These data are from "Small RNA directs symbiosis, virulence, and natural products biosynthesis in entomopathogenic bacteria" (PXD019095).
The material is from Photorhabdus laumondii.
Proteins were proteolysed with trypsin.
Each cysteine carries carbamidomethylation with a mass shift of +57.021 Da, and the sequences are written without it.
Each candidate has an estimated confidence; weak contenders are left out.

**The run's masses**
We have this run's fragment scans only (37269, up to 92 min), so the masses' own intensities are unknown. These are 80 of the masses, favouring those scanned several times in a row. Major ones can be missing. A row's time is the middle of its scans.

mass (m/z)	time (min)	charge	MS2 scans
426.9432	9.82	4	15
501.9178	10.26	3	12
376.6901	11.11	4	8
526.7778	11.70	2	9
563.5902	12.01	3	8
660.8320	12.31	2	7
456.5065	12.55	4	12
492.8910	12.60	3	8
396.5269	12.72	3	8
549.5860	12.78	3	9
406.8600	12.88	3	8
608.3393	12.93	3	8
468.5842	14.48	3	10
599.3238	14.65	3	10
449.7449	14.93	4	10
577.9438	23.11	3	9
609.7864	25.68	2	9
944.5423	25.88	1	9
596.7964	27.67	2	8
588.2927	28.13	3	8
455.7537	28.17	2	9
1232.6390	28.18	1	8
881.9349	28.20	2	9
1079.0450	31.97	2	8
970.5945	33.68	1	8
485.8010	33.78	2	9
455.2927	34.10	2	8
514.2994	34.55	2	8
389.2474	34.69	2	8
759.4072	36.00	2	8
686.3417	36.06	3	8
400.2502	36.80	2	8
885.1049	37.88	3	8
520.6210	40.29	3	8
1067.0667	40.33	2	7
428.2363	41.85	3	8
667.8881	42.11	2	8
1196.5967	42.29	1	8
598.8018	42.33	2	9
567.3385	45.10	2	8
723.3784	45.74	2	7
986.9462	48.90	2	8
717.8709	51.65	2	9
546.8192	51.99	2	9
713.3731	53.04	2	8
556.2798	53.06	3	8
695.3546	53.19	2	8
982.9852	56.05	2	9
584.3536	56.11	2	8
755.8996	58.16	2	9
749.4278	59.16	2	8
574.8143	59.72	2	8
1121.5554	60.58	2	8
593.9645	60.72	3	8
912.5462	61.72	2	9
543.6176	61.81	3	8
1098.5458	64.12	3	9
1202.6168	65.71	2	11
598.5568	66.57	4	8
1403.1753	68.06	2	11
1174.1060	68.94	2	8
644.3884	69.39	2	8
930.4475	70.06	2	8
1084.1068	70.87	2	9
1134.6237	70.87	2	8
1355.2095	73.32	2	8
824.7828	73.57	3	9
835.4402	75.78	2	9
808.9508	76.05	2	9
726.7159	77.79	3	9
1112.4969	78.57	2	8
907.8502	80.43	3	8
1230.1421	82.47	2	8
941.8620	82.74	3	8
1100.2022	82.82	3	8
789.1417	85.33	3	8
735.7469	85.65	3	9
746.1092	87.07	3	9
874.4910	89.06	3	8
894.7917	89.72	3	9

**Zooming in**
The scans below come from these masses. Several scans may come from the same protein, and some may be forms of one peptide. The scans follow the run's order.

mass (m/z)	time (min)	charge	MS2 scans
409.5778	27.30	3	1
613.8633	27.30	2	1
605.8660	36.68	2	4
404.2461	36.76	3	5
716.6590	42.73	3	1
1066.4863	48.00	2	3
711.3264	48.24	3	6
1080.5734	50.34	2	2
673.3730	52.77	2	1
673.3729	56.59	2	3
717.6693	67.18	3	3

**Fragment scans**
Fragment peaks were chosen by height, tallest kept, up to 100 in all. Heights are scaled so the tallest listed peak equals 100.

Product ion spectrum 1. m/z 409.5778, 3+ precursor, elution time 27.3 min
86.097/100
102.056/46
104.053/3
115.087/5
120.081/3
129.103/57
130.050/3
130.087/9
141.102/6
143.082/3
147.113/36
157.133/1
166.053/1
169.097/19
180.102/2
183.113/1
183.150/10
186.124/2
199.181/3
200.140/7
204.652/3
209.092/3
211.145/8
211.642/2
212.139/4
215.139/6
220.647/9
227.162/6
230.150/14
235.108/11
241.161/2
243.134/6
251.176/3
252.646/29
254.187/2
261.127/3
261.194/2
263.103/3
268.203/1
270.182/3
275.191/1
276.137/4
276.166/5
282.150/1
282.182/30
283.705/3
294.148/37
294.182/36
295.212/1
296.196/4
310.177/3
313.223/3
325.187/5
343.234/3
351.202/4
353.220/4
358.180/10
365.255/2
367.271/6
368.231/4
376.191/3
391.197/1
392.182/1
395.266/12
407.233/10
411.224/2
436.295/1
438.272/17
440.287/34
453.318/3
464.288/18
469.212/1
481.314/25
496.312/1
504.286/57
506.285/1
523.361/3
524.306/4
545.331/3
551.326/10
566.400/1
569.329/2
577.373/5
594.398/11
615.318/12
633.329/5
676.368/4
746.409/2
Candidate: AKPALLEPIM[Oxidation]K [99%]
Ions assigned:
147.11 → y1
294.15 → y2
407.23 → y3
504.29 → y4
252.65 → y4^2+
633.33 → y5
746.41 → y6
200.14 → b2
368.23 → b4
481.31 → b5
241.16 → b5^2+
594.40 → b6
129.10 → y1-H2O
130.09 → y1-NH3
230.15 → y2-CH4SO
276.14 → y2-H2O
343.23 → y3-CH4SO
440.29 → y4-CH4SO
220.65 → y4-CH4SO^2+
569.33 → y5-CH4SO
615.32 → y5-H2O
183.11 → b2-NH3
351.20 → b4-NH3
464.29 → b5-NH3
577.37 → b6-NH3
353.22 → b7-H2O^2+
453.32 → a5
566.40 → a6
141.10 → int(PA-CO)
169.10 → int(PA)
183.15 → int(PI-CO)
211.15 → int(PI)
215.14 → int(LE-CO)
243.13 → int(LE)
261.13 → int(IM[Oxidation])
282.18 → int(PAL)
358.18 → int(PIM[Oxidation])
395.27 → int(PALL)
524.31 → int(PALLE)
86.10 → L/I immonium
102.06 → E immonium
104.05 → M immonium

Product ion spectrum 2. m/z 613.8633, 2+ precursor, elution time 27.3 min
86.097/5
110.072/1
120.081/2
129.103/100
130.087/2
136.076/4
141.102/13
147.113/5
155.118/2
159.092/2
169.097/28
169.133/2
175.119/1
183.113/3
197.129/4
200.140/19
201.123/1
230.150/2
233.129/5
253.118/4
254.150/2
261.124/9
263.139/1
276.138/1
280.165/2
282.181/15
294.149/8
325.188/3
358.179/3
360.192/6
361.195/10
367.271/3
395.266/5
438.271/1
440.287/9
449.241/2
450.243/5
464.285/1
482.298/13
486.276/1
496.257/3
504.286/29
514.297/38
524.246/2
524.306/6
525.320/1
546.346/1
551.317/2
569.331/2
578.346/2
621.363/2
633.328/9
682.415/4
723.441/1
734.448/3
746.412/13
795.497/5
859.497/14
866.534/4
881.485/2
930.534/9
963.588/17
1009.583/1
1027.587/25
Same neutral mass as scan 1, in a different charge state and at about the same time. Recurring here: scan 1's b2, y1, y2, y4, y5 and y6.
Candidate: AKPALLEPIM[Oxidation]K [99%]
Ions assigned:
147.11 → y1
294.15 → y2
504.29 → y4
633.33 → y5
746.41 → y6
859.50 → y7
930.53 → y8
1027.59 → y9
514.30 → y9^2+
578.35 → y10^2+
200.14 → b2
723.44 → b7
129.10 → y1-H2O
130.09 → y1-NH3
230.15 → y2-CH4SO
276.14 → y2-H2O
440.29 → y4-CH4SO
486.28 → y4-H2O
569.33 → y5-CH4SO
682.42 → y6-CH4SO
795.50 → y7-CH4SO
866.53 → y8-CH4SO
963.59 → y9-CH4SO
1009.58 → y9-H2O
482.30 → y9-CH4SO^2+
546.35 → y10-CH4SO^2+
183.11 → b2-NH3
280.17 → b3-NH3
464.29 → b5-NH3
282.18 → int(PAL)
358.18 → int(PIM[Oxidation])
395.27 → int(PALL)
524.31 → int(PALLE)
621.36 → int(PALLEP)
86.10 → L/I immonium

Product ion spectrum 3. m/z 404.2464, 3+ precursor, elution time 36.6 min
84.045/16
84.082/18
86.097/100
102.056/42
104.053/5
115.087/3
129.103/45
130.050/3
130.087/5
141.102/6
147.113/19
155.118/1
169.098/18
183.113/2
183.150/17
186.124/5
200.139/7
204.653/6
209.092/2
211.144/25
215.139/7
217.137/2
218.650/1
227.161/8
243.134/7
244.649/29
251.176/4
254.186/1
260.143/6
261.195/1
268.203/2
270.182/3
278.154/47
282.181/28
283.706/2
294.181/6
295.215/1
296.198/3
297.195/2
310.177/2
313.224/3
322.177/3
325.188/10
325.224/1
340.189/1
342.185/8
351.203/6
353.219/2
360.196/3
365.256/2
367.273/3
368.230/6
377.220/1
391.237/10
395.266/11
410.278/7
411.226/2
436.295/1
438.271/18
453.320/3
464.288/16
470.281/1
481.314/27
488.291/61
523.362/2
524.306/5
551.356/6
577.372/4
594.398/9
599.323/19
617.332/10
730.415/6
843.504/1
Compared with scan 1, this peptide measures about 15.99 Da lighter. Recurring here: that scan's b2, b4, b5, b6 and y1. Shifted by that mass, divided by the ion's charge: that scan's y2 to 278.15, y3 to 391.24, y4 to 488.29, y4^2+ to 244.65, y5 to 617.33.
Candidate: AKPALLEPIMK [99%]
Ions assigned:
147.11 → y1
278.15 → y2
391.24 → y3
488.29 → y4
244.65 → y4^2+
617.33 → y5
730.42 → y6
843.50 → y7
200.14 → b2
297.20 → b3
368.23 → b4
481.31 → b5
594.40 → b6
129.10 → y1-H2O
130.09 → y1-NH3
260.14 → y2-H2O
470.28 → y4-H2O
599.32 → y5-H2O
183.11 → b2-NH3
351.20 → b4-NH3
464.29 → b5-NH3
577.37 → b6-NH3
353.22 → b7-H2O^2+
453.32 → a5
141.10 → int(PA-CO)
169.10 → int(PA)
183.15 → int(PI-CO)
211.14 → int(PI)
215.14 → int(LE-CO)
243.13 → int(LE)
282.18 → int(PAL)
322.18 → int(LEP-H2O)
340.19 → int(LEP)
342.19 → int(PIM)
395.27 → int(PALL)
410.28 → int(KPAL)
524.31 → int(PALLE)
84.05 → E-H2O immonium
84.08 → K-NH3 immonium
86.10 → L/I immonium
102.06 → E immonium
104.05 → M immonium

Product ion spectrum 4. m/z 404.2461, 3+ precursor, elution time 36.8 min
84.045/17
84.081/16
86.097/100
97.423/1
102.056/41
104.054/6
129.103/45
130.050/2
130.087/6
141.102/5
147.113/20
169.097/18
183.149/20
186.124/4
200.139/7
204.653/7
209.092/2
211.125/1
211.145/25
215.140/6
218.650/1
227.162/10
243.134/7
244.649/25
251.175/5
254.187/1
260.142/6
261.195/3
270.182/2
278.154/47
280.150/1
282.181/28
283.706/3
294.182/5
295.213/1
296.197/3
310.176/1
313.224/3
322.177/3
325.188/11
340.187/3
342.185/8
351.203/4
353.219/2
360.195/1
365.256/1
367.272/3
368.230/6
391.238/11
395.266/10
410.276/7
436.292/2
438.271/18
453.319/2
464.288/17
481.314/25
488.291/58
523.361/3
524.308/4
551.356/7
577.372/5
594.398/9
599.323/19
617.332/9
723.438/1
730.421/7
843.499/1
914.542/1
Same precursor as scan 3 and at about the same time. Shared peaks include that scan's y1, y2, y3, y4, y4^2+, y5, y6 and y7.
Candidate: AKPALLEPIMK [99%]
Ions assigned:
147.11 → y1
278.15 → y2
391.24 → y3
488.29 → y4
244.65 → y4^2+
617.33 → y5
730.42 → y6
843.50 → y7
914.54 → y8
200.14 → b2
368.23 → b4
481.31 → b5
594.40 → b6
723.44 → b7
129.10 → y1-H2O
130.09 → y1-NH3
260.14 → y2-H2O
599.32 → y5-H2O
351.20 → b4-NH3
464.29 → b5-NH3
577.37 → b6-NH3
353.22 → b7-H2O^2+
453.32 → a5
141.10 → int(PA-CO)
169.10 → int(PA)
183.15 → int(PI-CO)
211.15 → int(PI)
215.14 → int(LE-CO)
243.13 → int(LE)
282.18 → int(PAL)
322.18 → int(LEP-H2O)
340.19 → int(LEP)
342.19 → int(PIM)
395.27 → int(PALL)
410.28 → int(KPAL)
524.31 → int(PALLE)
84.05 → E-H2O immonium
84.08 → K-NH3 immonium
86.10 → L/I immonium
102.06 → E immonium
104.05 → M immonium

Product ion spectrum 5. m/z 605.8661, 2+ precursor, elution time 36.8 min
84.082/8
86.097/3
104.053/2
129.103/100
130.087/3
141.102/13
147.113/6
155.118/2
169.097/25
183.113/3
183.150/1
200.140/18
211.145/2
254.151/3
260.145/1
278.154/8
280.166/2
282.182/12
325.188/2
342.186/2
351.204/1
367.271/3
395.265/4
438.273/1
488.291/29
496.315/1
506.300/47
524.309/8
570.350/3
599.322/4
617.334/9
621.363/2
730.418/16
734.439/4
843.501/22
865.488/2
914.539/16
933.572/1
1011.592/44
Same neutral mass as scan 3, at another charge and at about the same time. Shared peaks include scan 3's b2, y1, y2, y4, y5, y6 and y7.
Candidate: AKPALLEPIMK [99%]
Ions assigned:
147.11 → y1
278.15 → y2
488.29 → y4
617.33 → y5
730.42 → y6
843.50 → y7
914.54 → y8
1011.59 → y9
506.30 → y9^2+
570.35 → y10^2+
200.14 → b2
933.57 → b9
129.10 → y1-H2O
130.09 → y1-NH3
260.15 → y2-H2O
599.32 → y5-H2O
183.11 → b2-NH3
280.17 → b3-NH3
351.20 → b4-NH3
141.10 → int(PA-CO)
169.10 → int(PA)
183.15 → int(PI-CO)
211.15 → int(PI)
282.18 → int(PAL)
342.19 → int(PIM)
395.27 → int(PALL)
524.31 → int(PALLE)
621.36 → int(PALLEP)
84.08 → K-NH3 immonium
86.10 → L/I immonium
104.05 → M immonium

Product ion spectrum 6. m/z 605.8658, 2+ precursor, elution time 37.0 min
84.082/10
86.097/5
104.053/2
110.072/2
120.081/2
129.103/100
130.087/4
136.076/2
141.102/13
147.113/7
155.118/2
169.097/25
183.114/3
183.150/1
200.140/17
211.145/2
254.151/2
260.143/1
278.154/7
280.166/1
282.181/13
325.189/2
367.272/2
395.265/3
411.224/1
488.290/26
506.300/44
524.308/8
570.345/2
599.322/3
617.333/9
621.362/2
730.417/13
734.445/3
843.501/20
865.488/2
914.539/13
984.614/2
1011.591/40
Same neutral mass as scan 3, in a different charge state and at about the same time. Recurring here: that scan's b2, y1, y2, y4, y5, y6 and y7.
Candidate: AKPALLEPIMK [99%]
Ions assigned:
147.11 → y1
278.15 → y2
488.29 → y4
617.33 → y5
730.42 → y6
843.50 → y7
914.54 → y8
1011.59 → y9
506.30 → y9^2+
570.35 → y10^2+
200.14 → b2
129.10 → y1-H2O
130.09 → y1-NH3
260.14 → y2-H2O
599.32 → y5-H2O
183.11 → b2-NH3
280.17 → b3-NH3
141.10 → int(PA-CO)
169.10 → int(PA)
183.15 → int(PI-CO)
211.15 → int(PI)
282.18 → int(PAL)
395.27 → int(PALL)
524.31 → int(PALLE)
621.36 → int(PALLEP)
84.08 → K-NH3 immonium
86.10 → L/I immonium
104.05 → M immonium

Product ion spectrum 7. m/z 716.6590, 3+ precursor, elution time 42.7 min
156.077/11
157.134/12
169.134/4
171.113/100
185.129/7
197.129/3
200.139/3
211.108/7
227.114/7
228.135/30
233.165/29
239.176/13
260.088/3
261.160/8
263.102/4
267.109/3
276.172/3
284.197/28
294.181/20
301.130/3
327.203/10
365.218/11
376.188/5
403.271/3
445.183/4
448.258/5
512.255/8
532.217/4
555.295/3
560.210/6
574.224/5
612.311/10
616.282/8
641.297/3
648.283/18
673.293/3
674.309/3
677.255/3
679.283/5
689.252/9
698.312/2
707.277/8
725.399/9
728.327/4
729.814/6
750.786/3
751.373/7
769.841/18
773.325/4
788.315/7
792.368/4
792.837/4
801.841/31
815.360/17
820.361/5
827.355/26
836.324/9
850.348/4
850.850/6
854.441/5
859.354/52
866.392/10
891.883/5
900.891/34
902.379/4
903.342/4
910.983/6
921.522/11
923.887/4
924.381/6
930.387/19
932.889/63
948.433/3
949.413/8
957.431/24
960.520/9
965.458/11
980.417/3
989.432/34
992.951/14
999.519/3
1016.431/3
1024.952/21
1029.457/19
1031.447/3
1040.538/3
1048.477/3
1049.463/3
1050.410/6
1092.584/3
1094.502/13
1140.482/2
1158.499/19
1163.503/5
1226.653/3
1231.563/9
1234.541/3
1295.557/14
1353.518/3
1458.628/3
Candidate: VALFDGSYHEVDSSEM[Oxidation]AFK [99%]
Ions assigned:
294.18 → y2
365.22 → y3
512.26 → y4
641.30 → y5
728.33 → y6
815.36 → y7
930.39 → y8
1029.46 → y9
1158.50 → y10
1295.56 → y11
648.28 → y11^2+
1458.63 → y12
729.81 → y12^2+
773.33 → y13^2+
801.84 → y14^2+
859.35 → y15^2+
932.89 → y16^2+
989.43 → y17^2+
1024.95 → y18^2+
171.11 → b2
284.20 → b3
276.17 → y2-H2O
448.26 → y4-CH4SO
751.37 → y7-CH4SO
866.39 → y8-CH4SO
965.46 → y9-CH4SO
1094.50 → y10-CH4SO
1140.48 → y10-H2O
1231.56 → y11-CH4SO
616.28 → y11-CH4SO^2+
769.84 → y14-CH4SO^2+
792.84 → y14-H2O^2+
827.36 → y15-CH4SO^2+
850.35 → y15-H2O^2+
900.89 → y16-CH4SO^2+
923.89 → y16-H2O^2+
924.38 → y16-NH3^2+
957.43 → y17-CH4SO^2+
980.42 → y17-H2O^2+
992.95 → y18-CH4SO^2+
1016.43 → y18-NH3^2+
157.13 → int(AL-CO)
185.13 → int(AL)
233.17 → int(LF-CO)
260.09 → int(DGS)
261.16 → int(LF)
263.10 → int(FD)
267.11 → int(HE)
301.13 → int(YH)
376.19 → int(LFD)
445.18 → int(GSYH)
850.85 → y15-H2O^2+ M+1

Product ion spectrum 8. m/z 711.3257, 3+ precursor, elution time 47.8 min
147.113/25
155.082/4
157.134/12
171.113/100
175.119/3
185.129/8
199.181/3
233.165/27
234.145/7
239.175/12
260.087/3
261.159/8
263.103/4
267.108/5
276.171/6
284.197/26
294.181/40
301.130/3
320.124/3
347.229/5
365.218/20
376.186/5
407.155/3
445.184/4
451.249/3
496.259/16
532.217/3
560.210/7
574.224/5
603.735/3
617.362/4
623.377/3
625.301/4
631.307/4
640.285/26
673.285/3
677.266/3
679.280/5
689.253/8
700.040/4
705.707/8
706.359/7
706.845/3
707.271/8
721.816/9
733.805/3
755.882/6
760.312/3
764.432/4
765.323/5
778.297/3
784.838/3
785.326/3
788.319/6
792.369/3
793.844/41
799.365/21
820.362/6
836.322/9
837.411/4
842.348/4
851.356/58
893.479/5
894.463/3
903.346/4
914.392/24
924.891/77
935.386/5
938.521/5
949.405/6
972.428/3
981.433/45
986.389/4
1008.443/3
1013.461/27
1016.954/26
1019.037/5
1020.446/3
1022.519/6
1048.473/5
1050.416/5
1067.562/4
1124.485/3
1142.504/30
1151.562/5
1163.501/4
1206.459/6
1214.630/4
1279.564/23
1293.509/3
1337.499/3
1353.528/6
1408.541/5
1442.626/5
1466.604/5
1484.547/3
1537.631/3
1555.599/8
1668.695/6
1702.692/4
Compared with scan 7, the neutral mass is about 16.00 Da lighter. Recurring here: scan 7's b2, b3, y2 and y3. Shifted by that mass: that scan's y4 to 496.26, y5 to 625.30, y7 to 799.37, y8 to 914.39, y9 to 1013.46.
Candidate: VALFDGSYHEVDSSEMAFK [99%]
Ions assigned:
147.11 → y1
294.18 → y2
365.22 → y3
496.26 → y4
625.30 → y5
799.37 → y7
914.39 → y8
1013.46 → y9
1142.50 → y10
1279.56 → y11
640.29 → y11^2+
1442.63 → y12
721.82 → y12^2+
793.84 → y14^2+
851.36 → y15^2+
924.89 → y16^2+
981.43 → y17^2+
1016.95 → y18^2+
171.11 → b2
284.20 → b3
276.17 → y2-H2O
1124.49 → y10-H2O
784.84 → y14-H2O^2+
785.33 → y14-NH3^2+
842.35 → y15-H2O^2+
1008.44 → y18-NH3^2+
157.13 → int(AL-CO)
185.13 → int(AL)
233.17 → int(LF-CO)
260.09 → int(DGS)
261.16 → int(LF)
263.10 → int(FD)
267.11 → int(HE)
301.13 → int(YH)
320.12 → int(FDG)
376.19 → int(LFD)
407.16 → int(FDGS)
445.18 → int(GSYH)

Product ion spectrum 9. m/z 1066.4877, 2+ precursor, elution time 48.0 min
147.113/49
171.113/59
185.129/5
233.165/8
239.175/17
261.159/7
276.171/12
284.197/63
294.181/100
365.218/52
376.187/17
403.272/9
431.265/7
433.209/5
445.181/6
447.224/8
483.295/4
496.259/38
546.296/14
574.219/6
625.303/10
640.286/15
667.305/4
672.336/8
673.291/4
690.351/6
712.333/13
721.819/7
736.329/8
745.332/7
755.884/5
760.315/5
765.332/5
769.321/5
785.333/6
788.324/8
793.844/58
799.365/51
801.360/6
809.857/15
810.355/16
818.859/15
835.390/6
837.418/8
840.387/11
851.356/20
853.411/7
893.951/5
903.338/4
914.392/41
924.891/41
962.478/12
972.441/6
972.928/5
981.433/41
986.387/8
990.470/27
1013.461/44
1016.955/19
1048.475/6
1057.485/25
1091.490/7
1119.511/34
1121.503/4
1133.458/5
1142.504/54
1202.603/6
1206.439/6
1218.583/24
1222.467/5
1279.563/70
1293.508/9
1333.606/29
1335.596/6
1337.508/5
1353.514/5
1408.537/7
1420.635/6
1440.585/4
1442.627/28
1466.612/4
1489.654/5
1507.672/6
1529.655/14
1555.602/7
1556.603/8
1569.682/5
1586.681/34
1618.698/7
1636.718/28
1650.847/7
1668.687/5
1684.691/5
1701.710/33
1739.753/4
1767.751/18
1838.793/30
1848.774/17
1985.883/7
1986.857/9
The same neutral mass as scan 8, at another charge and at about the same time. Shared peaks include that scan's y11^2+, y12, y12^2+, y14^2+, y15^2+, y16^2+, y17^2+ and y18^2+.
Candidate: VALFDGSYHEVDSSEMAFK [99%]
Ions assigned:
147.11 → y1
294.18 → y2
365.22 → y3
496.26 → y4
625.30 → y5
712.33 → y6
799.37 → y7
914.39 → y8
1013.46 → y9
1142.50 → y10
1279.56 → y11
640.29 → y11^2+
1442.63 → y12
721.82 → y12^2+
1529.66 → y13
765.33 → y13^2+
1586.68 → y14
793.84 → y14^2+
1701.71 → y15
851.36 → y15^2+
1848.77 → y16
924.89 → y16^2+
981.43 → y17^2+
1016.96 → y18^2+
171.11 → b2
284.20 → b3
431.27 → b4
546.30 → b5
690.35 → b7
853.41 → b8
990.47 → b9
1119.51 → b10
1218.58 → b11
1333.61 → b12
667.31 → b12^2+
1420.64 → b13
1507.67 → b14
1636.72 → b15
818.86 → b15^2+
1767.75 → b16
1838.79 → b17
276.17 → y2-H2O
785.33 → y14-NH3^2+
1684.69 → y15-NH3
972.93 → y17-NH3^2+
672.34 → b7-H2O
1489.65 → b14-H2O
745.33 → b14-H2O^2+
1618.70 → b15-H2O
809.86 → b15-H2O^2+
403.27 → a4
962.48 → a9
1739.75 → a16
1057.49 → p-H2O^2+
185.13 → int(AL)
233.17 → int(LF-CO)
261.16 → int(LF)
376.19 → int(LFD)
433.21 → int(LFDG)
445.18 → int(GSYH)
447.22 → int(ALFD)
810.36 → b15-H2O^2+ M+1

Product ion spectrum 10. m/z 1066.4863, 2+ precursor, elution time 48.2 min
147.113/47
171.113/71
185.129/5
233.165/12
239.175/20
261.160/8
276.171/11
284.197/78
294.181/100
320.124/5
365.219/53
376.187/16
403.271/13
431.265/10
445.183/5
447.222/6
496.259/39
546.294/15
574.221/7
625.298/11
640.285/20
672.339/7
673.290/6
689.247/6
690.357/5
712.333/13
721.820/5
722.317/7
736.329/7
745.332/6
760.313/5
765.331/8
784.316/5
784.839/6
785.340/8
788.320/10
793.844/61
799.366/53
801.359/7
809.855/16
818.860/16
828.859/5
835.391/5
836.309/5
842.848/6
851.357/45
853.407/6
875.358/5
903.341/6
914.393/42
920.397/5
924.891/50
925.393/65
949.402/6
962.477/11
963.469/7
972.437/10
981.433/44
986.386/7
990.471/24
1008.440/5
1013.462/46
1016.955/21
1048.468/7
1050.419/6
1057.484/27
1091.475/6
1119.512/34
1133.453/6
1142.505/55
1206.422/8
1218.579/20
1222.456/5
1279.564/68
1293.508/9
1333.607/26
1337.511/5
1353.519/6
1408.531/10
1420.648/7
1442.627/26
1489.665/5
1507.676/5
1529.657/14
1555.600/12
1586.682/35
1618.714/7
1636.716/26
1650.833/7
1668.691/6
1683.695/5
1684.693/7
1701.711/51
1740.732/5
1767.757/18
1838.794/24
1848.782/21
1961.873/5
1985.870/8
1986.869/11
The same neutral mass as scan 8, at another charge and at about the same time. Shared peaks include that scan's y11^2+, y12, y12^2+, y14^2+, y15^2+, y16^2+, y17^2+ and y18^2+.
Candidate: VALFDGSYHEVDSSEMAFK [99%]
Ions assigned:
147.11 → y1
294.18 → y2
365.22 → y3
496.26 → y4
625.30 → y5
712.33 → y6
799.37 → y7
914.39 → y8
1013.46 → y9
1142.51 → y10
1279.56 → y11
640.29 → y11^2+
1442.63 → y12
721.82 → y12^2+
1529.66 → y13
765.33 → y13^2+
1586.68 → y14
793.84 → y14^2+
1701.71 → y15
851.36 → y15^2+
1848.78 → y16
924.89 → y16^2+
1961.87 → y17
981.43 → y17^2+
1016.96 → y18^2+
171.11 → b2
284.20 → b3
431.27 → b4
546.29 → b5
853.41 → b8
990.47 → b9
1119.51 → b10
1218.58 → b11
1333.61 → b12
1420.65 → b13
1507.68 → b14
1636.72 → b15
818.86 → b15^2+
1767.76 → b16
1838.79 → b17
1985.87 → b18
276.17 → y2-H2O
784.84 → y14-H2O^2+
1683.70 → y15-H2O
1684.69 → y15-NH3
842.85 → y15-NH3^2+
1008.44 → y18-NH3^2+
672.34 → b7-H2O
1489.67 → b14-H2O
745.33 → b14-H2O^2+
1618.71 → b15-H2O
809.86 → b15-H2O^2+
403.27 → a4
962.48 → a9
1057.48 → p-H2O^2+
185.13 → int(AL)
233.17 → int(LF-CO)
261.16 → int(LF)
320.12 → int(FDG)
376.19 → int(LFD)
445.18 → int(GSYH)
447.22 → int(ALFD)
722.32 → y12^2+ M+1
785.34 → y14-H2O^2+ M+1
925.39 → y16^2+ M+1
963.47 → a9 M+1
1986.87 → b18 M+1

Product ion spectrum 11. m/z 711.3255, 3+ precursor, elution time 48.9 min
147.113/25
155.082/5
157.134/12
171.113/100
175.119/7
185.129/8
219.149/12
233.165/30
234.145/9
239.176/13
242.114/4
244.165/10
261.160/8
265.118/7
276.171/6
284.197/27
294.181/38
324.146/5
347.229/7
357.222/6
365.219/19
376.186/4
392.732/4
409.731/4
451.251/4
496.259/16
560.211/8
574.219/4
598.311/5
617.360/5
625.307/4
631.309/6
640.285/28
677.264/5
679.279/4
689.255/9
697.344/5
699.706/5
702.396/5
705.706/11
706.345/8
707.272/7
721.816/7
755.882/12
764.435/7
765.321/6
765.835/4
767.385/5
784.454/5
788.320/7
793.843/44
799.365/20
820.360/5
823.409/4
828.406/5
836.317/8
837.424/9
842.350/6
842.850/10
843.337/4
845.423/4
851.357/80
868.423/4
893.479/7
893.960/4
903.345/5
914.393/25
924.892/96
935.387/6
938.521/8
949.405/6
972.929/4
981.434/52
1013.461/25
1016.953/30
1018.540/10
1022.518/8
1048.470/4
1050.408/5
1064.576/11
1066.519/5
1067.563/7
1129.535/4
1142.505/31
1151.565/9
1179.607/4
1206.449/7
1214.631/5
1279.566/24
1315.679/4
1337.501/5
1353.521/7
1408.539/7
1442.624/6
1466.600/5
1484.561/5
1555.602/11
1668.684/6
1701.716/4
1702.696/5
The same precursor as scan 8. Shared peaks include scan 8's y11^2+, y12, y12^2+, y14^2+, y15^2+, y16^2+, y17^2+ and y18^2+.
Candidate: VALFDGSYHEVDSSEMAFK [99%]
Ions assigned:
147.11 → y1
294.18 → y2
365.22 → y3
496.26 → y4
625.31 → y5
799.37 → y7
914.39 → y8
1013.46 → y9
1142.51 → y10
1279.57 → y11
640.29 → y11^2+
1442.62 → y12
721.82 → y12^2+
793.84 → y14^2+
1701.72 → y15
851.36 → y15^2+
924.89 → y16^2+
981.43 → y17^2+
1016.95 → y18^2+
171.11 → b2
284.20 → b3
276.17 → y2-H2O
842.35 → y15-H2O^2+
842.85 → y15-NH3^2+
972.93 → y17-NH3^2+
157.13 → int(AL-CO)
185.13 → int(AL)
233.17 → int(LF-CO)
261.16 → int(LF)
376.19 → int(LFD)
1702.70 → y15 M+1

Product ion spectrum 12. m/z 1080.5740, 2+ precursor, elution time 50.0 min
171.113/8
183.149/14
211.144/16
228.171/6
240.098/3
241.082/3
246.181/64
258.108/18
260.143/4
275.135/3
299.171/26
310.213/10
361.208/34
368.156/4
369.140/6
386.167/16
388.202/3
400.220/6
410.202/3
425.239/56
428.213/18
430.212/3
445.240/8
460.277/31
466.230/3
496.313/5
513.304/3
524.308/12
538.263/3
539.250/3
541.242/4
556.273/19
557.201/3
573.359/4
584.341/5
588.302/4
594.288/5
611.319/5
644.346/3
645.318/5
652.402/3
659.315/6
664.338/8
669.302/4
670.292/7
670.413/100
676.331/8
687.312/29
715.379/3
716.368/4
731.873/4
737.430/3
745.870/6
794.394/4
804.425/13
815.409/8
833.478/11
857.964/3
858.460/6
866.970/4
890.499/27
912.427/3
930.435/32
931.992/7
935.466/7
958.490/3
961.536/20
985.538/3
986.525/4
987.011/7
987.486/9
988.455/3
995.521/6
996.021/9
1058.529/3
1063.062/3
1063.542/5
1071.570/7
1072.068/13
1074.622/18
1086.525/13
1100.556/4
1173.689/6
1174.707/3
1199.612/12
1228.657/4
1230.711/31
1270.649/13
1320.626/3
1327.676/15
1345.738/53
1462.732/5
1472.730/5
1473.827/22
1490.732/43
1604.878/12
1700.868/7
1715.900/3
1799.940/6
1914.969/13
Candidate: GIQEQMKN[Deamidated]GVLAGYPIVDVK [99%]
Ions assigned:
246.18 → y2
361.21 → y3
460.28 → y4
573.36 → y5
670.41 → y6
833.48 → y7
890.50 → y8
961.54 → y9
1074.62 → y10
1173.69 → y11
1230.71 → y12
1345.74 → y13
1473.83 → y14
1604.88 → y15
866.97 → y16^2+
995.52 → y18^2+
171.11 → b2
299.17 → b3
428.21 → b4
556.27 → b5
687.31 → b6
815.41 → b7
930.44 → b8
1086.53 → b10
1199.61 → b11
1270.65 → b12
1327.68 → b13
664.34 → b13^2+
1490.73 → b14
745.87 → b14^2+
794.39 → b15^2+
1700.87 → b16
1799.94 → b17
1914.97 → b18
228.17 → y2-H2O
652.40 → y6-H2O
1715.90 → y16-NH3
857.96 → y16-H2O^2+
858.46 → y16-NH3^2+
987.01 → y18-NH3^2+
410.20 → b4-H2O
538.26 → b5-H2O
539.25 → b5-NH3
669.30 → b6-H2O
670.29 → b6-NH3
912.43 → b8-H2O
1472.73 → b14-H2O
400.22 → a4
659.32 → a6
1058.53 → a10
1462.73 → a14
1071.57 → p-H2O^2+
1072.07 → p-NH3^2+
183.15 → int(PI-CO)
211.14 → int(PI)
240.10 → int(QE-H2O)
258.11 → int(QE)
260.14 → int(MK)
310.21 → int(PIV)
368.16 → int(QEQ-H2O)
386.17 → int(QEQ)
388.20 → int(QMK)
425.24 → int(PIVD)
524.31 → int(PIVDV)
996.02 → y18^2+ M+1
1174.71 → y11 M+1

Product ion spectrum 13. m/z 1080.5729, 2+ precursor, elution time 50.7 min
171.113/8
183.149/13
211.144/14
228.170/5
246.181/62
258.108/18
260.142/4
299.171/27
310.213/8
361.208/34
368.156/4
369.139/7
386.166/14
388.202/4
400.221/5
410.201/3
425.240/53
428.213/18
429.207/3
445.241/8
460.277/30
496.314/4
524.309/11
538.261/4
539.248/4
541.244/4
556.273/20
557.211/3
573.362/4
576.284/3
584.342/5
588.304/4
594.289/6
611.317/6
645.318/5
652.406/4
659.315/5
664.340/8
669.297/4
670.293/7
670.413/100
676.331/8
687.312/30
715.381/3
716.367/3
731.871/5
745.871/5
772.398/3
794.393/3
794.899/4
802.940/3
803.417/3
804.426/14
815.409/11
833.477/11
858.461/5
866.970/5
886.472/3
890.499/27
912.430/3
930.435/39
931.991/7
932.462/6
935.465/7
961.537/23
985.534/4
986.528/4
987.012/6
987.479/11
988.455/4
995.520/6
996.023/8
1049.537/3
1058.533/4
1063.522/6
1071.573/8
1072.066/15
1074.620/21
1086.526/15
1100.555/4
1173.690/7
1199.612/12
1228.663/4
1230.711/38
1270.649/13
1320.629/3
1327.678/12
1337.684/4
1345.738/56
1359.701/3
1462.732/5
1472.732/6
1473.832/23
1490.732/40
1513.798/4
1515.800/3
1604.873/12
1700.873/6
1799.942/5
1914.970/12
Same precursor as scan 12. Shared peaks include scan 12's y10, y11, y12, y13, y14, y15, y16^2+ and y18^2+.
Candidate: GIQEQMKN[Deamidated]GVLAGYPIVDVK [99%]
Ions assigned:
246.18 → y2
361.21 → y3
460.28 → y4
573.36 → y5
670.41 → y6
833.48 → y7
890.50 → y8
961.54 → y9
1074.62 → y10
1173.69 → y11
1230.71 → y12
1345.74 → y13
1473.83 → y14
1604.87 → y15
802.94 → y15^2+
866.97 → y16^2+
995.52 → y18^2+
171.11 → b2
299.17 → b3
428.21 → b4
556.27 → b5
687.31 → b6
815.41 → b7
930.44 → b8
1086.53 → b10
1199.61 → b11
1270.65 → b12
1327.68 → b13
664.34 → b13^2+
1490.73 → b14
745.87 → b14^2+
794.39 → b15^2+
1700.87 → b16
1799.94 → b17
1914.97 → b18
228.17 → y2-H2O
652.41 → y6-H2O
858.46 → y16-NH3^2+
987.01 → y18-NH3^2+
410.20 → b4-H2O
538.26 → b5-H2O
539.25 → b5-NH3
669.30 → b6-H2O
670.29 → b6-NH3
912.43 → b8-H2O
1472.73 → b14-H2O
400.22 → a4
659.32 → a6
1058.53 → a10
1462.73 → a14
1071.57 → p-H2O^2+
1072.07 → p-NH3^2+
183.15 → int(PI-CO)
211.14 → int(PI)
258.11 → int(QE)
260.14 → int(MK)
310.21 → int(PIV)
368.16 → int(QEQ-H2O)
386.17 → int(QEQ)
388.20 → int(QMK)
425.24 → int(PIVD)
524.31 → int(PIVDV)
794.90 → b15^2+ M+1
996.02 → y18^2+ M+1

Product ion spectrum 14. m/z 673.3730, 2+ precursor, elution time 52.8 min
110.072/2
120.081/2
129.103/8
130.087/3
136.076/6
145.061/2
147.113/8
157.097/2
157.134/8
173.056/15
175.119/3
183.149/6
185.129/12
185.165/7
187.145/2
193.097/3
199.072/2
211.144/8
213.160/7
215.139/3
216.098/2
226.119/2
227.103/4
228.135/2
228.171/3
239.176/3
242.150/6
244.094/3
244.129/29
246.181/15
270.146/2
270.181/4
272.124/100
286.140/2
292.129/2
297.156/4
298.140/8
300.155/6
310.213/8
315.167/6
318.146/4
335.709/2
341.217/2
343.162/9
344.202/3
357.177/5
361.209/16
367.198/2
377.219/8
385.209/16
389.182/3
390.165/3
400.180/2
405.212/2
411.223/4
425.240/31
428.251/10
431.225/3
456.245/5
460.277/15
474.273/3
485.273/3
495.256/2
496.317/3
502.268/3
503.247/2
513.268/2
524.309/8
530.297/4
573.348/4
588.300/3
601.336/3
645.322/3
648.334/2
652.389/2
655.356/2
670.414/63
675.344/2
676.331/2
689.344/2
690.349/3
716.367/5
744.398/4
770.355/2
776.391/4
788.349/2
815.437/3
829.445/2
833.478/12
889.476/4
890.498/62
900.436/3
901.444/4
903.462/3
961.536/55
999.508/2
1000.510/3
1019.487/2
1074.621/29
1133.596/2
Against scan 13, this peptide measures about 814.40 Da lighter. Recurring here: scan 13's y2, y3, y4, y6, y7, y8, y9 and y10. Moved by the same mass: scan 13's b10 to 272.12 (b3 here), b11 to 385.21 (b4 here), b12 to 456.25 (b5 here), b13 to 513.27 (b6 here), b14 to 676.33 (b7 here).
Candidate: N[Deamidated]GVLAGYPIVDVK [99%]
Ions assigned:
147.11 → y1
246.18 → y2
361.21 → y3
460.28 → y4
670.41 → y6
335.71 → y6^2+
833.48 → y7
890.50 → y8
961.54 → y9
1074.62 → y10
173.06 → b2
272.12 → b3
385.21 → b4
456.25 → b5
513.27 → b6
676.33 → b7
129.10 → y1-H2O
130.09 → y1-NH3
228.17 → y2-H2O
367.20 → b4-H2O
495.26 → b6-H2O
145.06 → a2
244.13 → a3
428.25 → a5
485.27 → a6
648.33 → a7
157.10 → int(GV)
157.13 → int(LA-CO)
183.15 → int(PI-CO)
185.13 → int(LA)
185.17 → int(VL-CO)
211.14 → int(PI)
213.16 → int(VL)
242.15 → int(LAG)
270.18 → int(GVL)
292.13 → int(AGY)
310.21 → int(PIV)
318.15 → int(GYP)
341.22 → int(GVLA)
389.18 → int(AGYP)
405.21 → int(LAGY)
425.24 → int(PIVD)
431.23 → int(GYPI)
524.31 → int(PIVDV)
136.08 → Y immonium

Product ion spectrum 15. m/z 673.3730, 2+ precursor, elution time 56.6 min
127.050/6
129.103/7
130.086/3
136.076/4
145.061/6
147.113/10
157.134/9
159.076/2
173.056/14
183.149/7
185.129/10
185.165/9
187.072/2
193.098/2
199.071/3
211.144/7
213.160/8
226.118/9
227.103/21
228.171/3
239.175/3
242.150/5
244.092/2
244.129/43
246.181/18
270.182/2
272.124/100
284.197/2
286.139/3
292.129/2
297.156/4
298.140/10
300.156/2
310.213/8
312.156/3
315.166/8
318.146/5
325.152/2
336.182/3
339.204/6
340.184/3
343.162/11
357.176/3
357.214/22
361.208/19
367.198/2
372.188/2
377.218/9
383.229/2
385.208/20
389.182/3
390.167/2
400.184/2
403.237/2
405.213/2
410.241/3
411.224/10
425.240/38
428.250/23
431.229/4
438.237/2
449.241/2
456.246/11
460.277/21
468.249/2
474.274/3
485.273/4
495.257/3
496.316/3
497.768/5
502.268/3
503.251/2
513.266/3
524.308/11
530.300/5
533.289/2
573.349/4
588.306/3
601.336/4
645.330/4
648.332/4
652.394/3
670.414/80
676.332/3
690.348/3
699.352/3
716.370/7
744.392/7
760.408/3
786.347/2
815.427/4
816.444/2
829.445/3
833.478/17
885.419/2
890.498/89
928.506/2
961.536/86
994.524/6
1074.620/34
The same precursor as scan 14, but 4 min later. Recurring here: scan 14's y2, y3, y4, y6, y7, y8, y9 and y10.
Candidate: N[Deamidated]GVLAGYPIVDVK [99%]
Ions assigned:
147.11 → y1
246.18 → y2
361.21 → y3
460.28 → y4
670.41 → y6
833.48 → y7
890.50 → y8
961.54 → y9
1074.62 → y10
173.06 → b2
272.12 → b3
385.21 → b4
456.25 → b5
513.27 → b6
676.33 → b7
129.10 → y1-H2O
130.09 → y1-NH3
228.17 → y2-H2O
816.44 → y7-NH3
367.20 → b4-H2O
438.24 → b5-H2O
495.26 → b6-H2O
145.06 → a2
244.13 → a3
357.21 → a4
428.25 → a5
485.27 → a6
648.33 → a7
157.13 → int(LA-CO)
183.15 → int(PI-CO)
185.13 → int(LA)
185.17 → int(VL-CO)
211.14 → int(PI)
213.16 → int(VL)
242.15 → int(LAG)
270.18 → int(GVL)
284.20 → int(VLA)
292.13 → int(AGY)
310.21 → int(PIV)
318.15 → int(GYP)
389.18 → int(AGYP)
405.21 → int(LAGY)
425.24 → int(PIVD)
431.23 → int(GYPI)
524.31 → int(PIVDV)
136.08 → Y immonium

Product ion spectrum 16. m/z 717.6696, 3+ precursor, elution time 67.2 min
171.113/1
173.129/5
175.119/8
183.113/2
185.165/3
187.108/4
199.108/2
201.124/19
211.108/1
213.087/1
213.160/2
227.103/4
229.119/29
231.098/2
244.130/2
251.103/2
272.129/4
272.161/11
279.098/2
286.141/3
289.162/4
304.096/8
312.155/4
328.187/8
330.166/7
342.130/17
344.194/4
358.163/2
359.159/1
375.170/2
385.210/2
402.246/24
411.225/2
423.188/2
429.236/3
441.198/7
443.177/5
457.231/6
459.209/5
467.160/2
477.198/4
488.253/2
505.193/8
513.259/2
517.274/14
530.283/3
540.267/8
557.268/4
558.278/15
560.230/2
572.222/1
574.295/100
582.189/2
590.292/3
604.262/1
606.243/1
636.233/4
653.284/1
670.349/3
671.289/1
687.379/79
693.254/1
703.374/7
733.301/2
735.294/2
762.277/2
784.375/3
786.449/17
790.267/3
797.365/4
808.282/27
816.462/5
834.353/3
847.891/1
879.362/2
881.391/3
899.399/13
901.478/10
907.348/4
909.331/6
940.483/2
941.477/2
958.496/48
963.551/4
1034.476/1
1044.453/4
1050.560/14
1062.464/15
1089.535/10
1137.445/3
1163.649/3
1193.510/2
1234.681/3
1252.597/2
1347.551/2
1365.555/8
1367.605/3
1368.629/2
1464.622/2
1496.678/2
Candidate: VEVETPEDYMGDVIGDLNR [99%]
Ions assigned:
175.12 → y1
289.16 → y2
402.25 → y3
517.27 → y4
574.30 → y5
687.38 → y6
344.19 → y6^2+
786.45 → y7
901.48 → y8
958.50 → y9
1089.54 → y10
1252.60 → y11
1496.68 → y13
797.37 → y14^2+
847.89 → y15^2+
229.12 → b2
328.19 → b3
457.23 → b4
558.28 → b5
784.38 → b7
899.40 → b8
1062.46 → b9
1193.51 → b10
1365.56 → b12
1464.62 → b13
557.27 → y5-NH3
670.35 → y6-NH3
940.48 → y9-H2O
941.48 → y9-NH3
211.11 → b2-H2O
540.27 → b5-H2O
881.39 → b8-H2O
1044.45 → b9-H2O
1347.55 → b12-H2O
201.12 → a2
429.24 → a4
530.28 → a5
1034.48 → a9
171.11 → int(IG)
185.17 → int(VI-CO)
199.11 → int(TP)
213.09 → int(ET-H2O)
213.16 → int(VI)
227.10 → int(PE)
231.10 → int(ET)
251.10 → int(DY-CO)
272.13 → int(GDV)
279.10 → int(DY)
286.14 → int(IGD)
304.10 → int(MGD)
312.16 → int(VET-H2O)
330.17 → int(VET)
342.13 → int(PED)
358.16 → int(EVE)
385.21 → int(GDVI)
443.18 → int(TPED)
459.21 → int(EVET)
467.16 → int(DYMG)
505.19 → int(PEDY)
636.23 → int(PEDYM)
693.25 → int(PEDYMG)
Likely co-fragmented peptide: SLAISFILQDTAR/2 at m/z 717.90, with b3 272.16, y5 590.29, y6 703.37, y7 816.46, y9 1050.56, y10 1163.65, y11 1234.68

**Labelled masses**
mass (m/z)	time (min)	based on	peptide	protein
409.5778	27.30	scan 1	AKPALLEPIM[Oxidation]K	fusA
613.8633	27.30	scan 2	AKPALLEPIM[Oxidation]K	fusA
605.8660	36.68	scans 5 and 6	AKPALLEPIMK	fusA
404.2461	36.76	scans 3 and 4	AKPALLEPIMK	fusA
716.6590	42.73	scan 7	VALFDGSYHEVDSSEM[Oxidation]AFK	fusA
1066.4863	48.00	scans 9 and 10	VALFDGSYHEVDSSEMAFK	fusA
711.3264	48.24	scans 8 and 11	VALFDGSYHEVDSSEMAFK	fusA
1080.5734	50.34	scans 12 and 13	GIQEQMKN[Deamidated]GVLAGYPIVDVK	fusA
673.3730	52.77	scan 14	N[Deamidated]GVLAGYPIVDVK	fusA
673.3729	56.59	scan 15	N[Deamidated]GVLAGYPIVDVK	fusA
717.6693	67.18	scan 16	VEVETPEDYMGDVIGDLNR	fusA

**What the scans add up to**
- Scans 1, 2, 3, 4, 5, 6, 7, 8, 9, 10, 11, 12, 13, 14, 15 and 16: 5 peptides of Elongation factor G (fusA, Q7N9B2). These scans cover residues 553-591 and 605-634 of its 702 residues.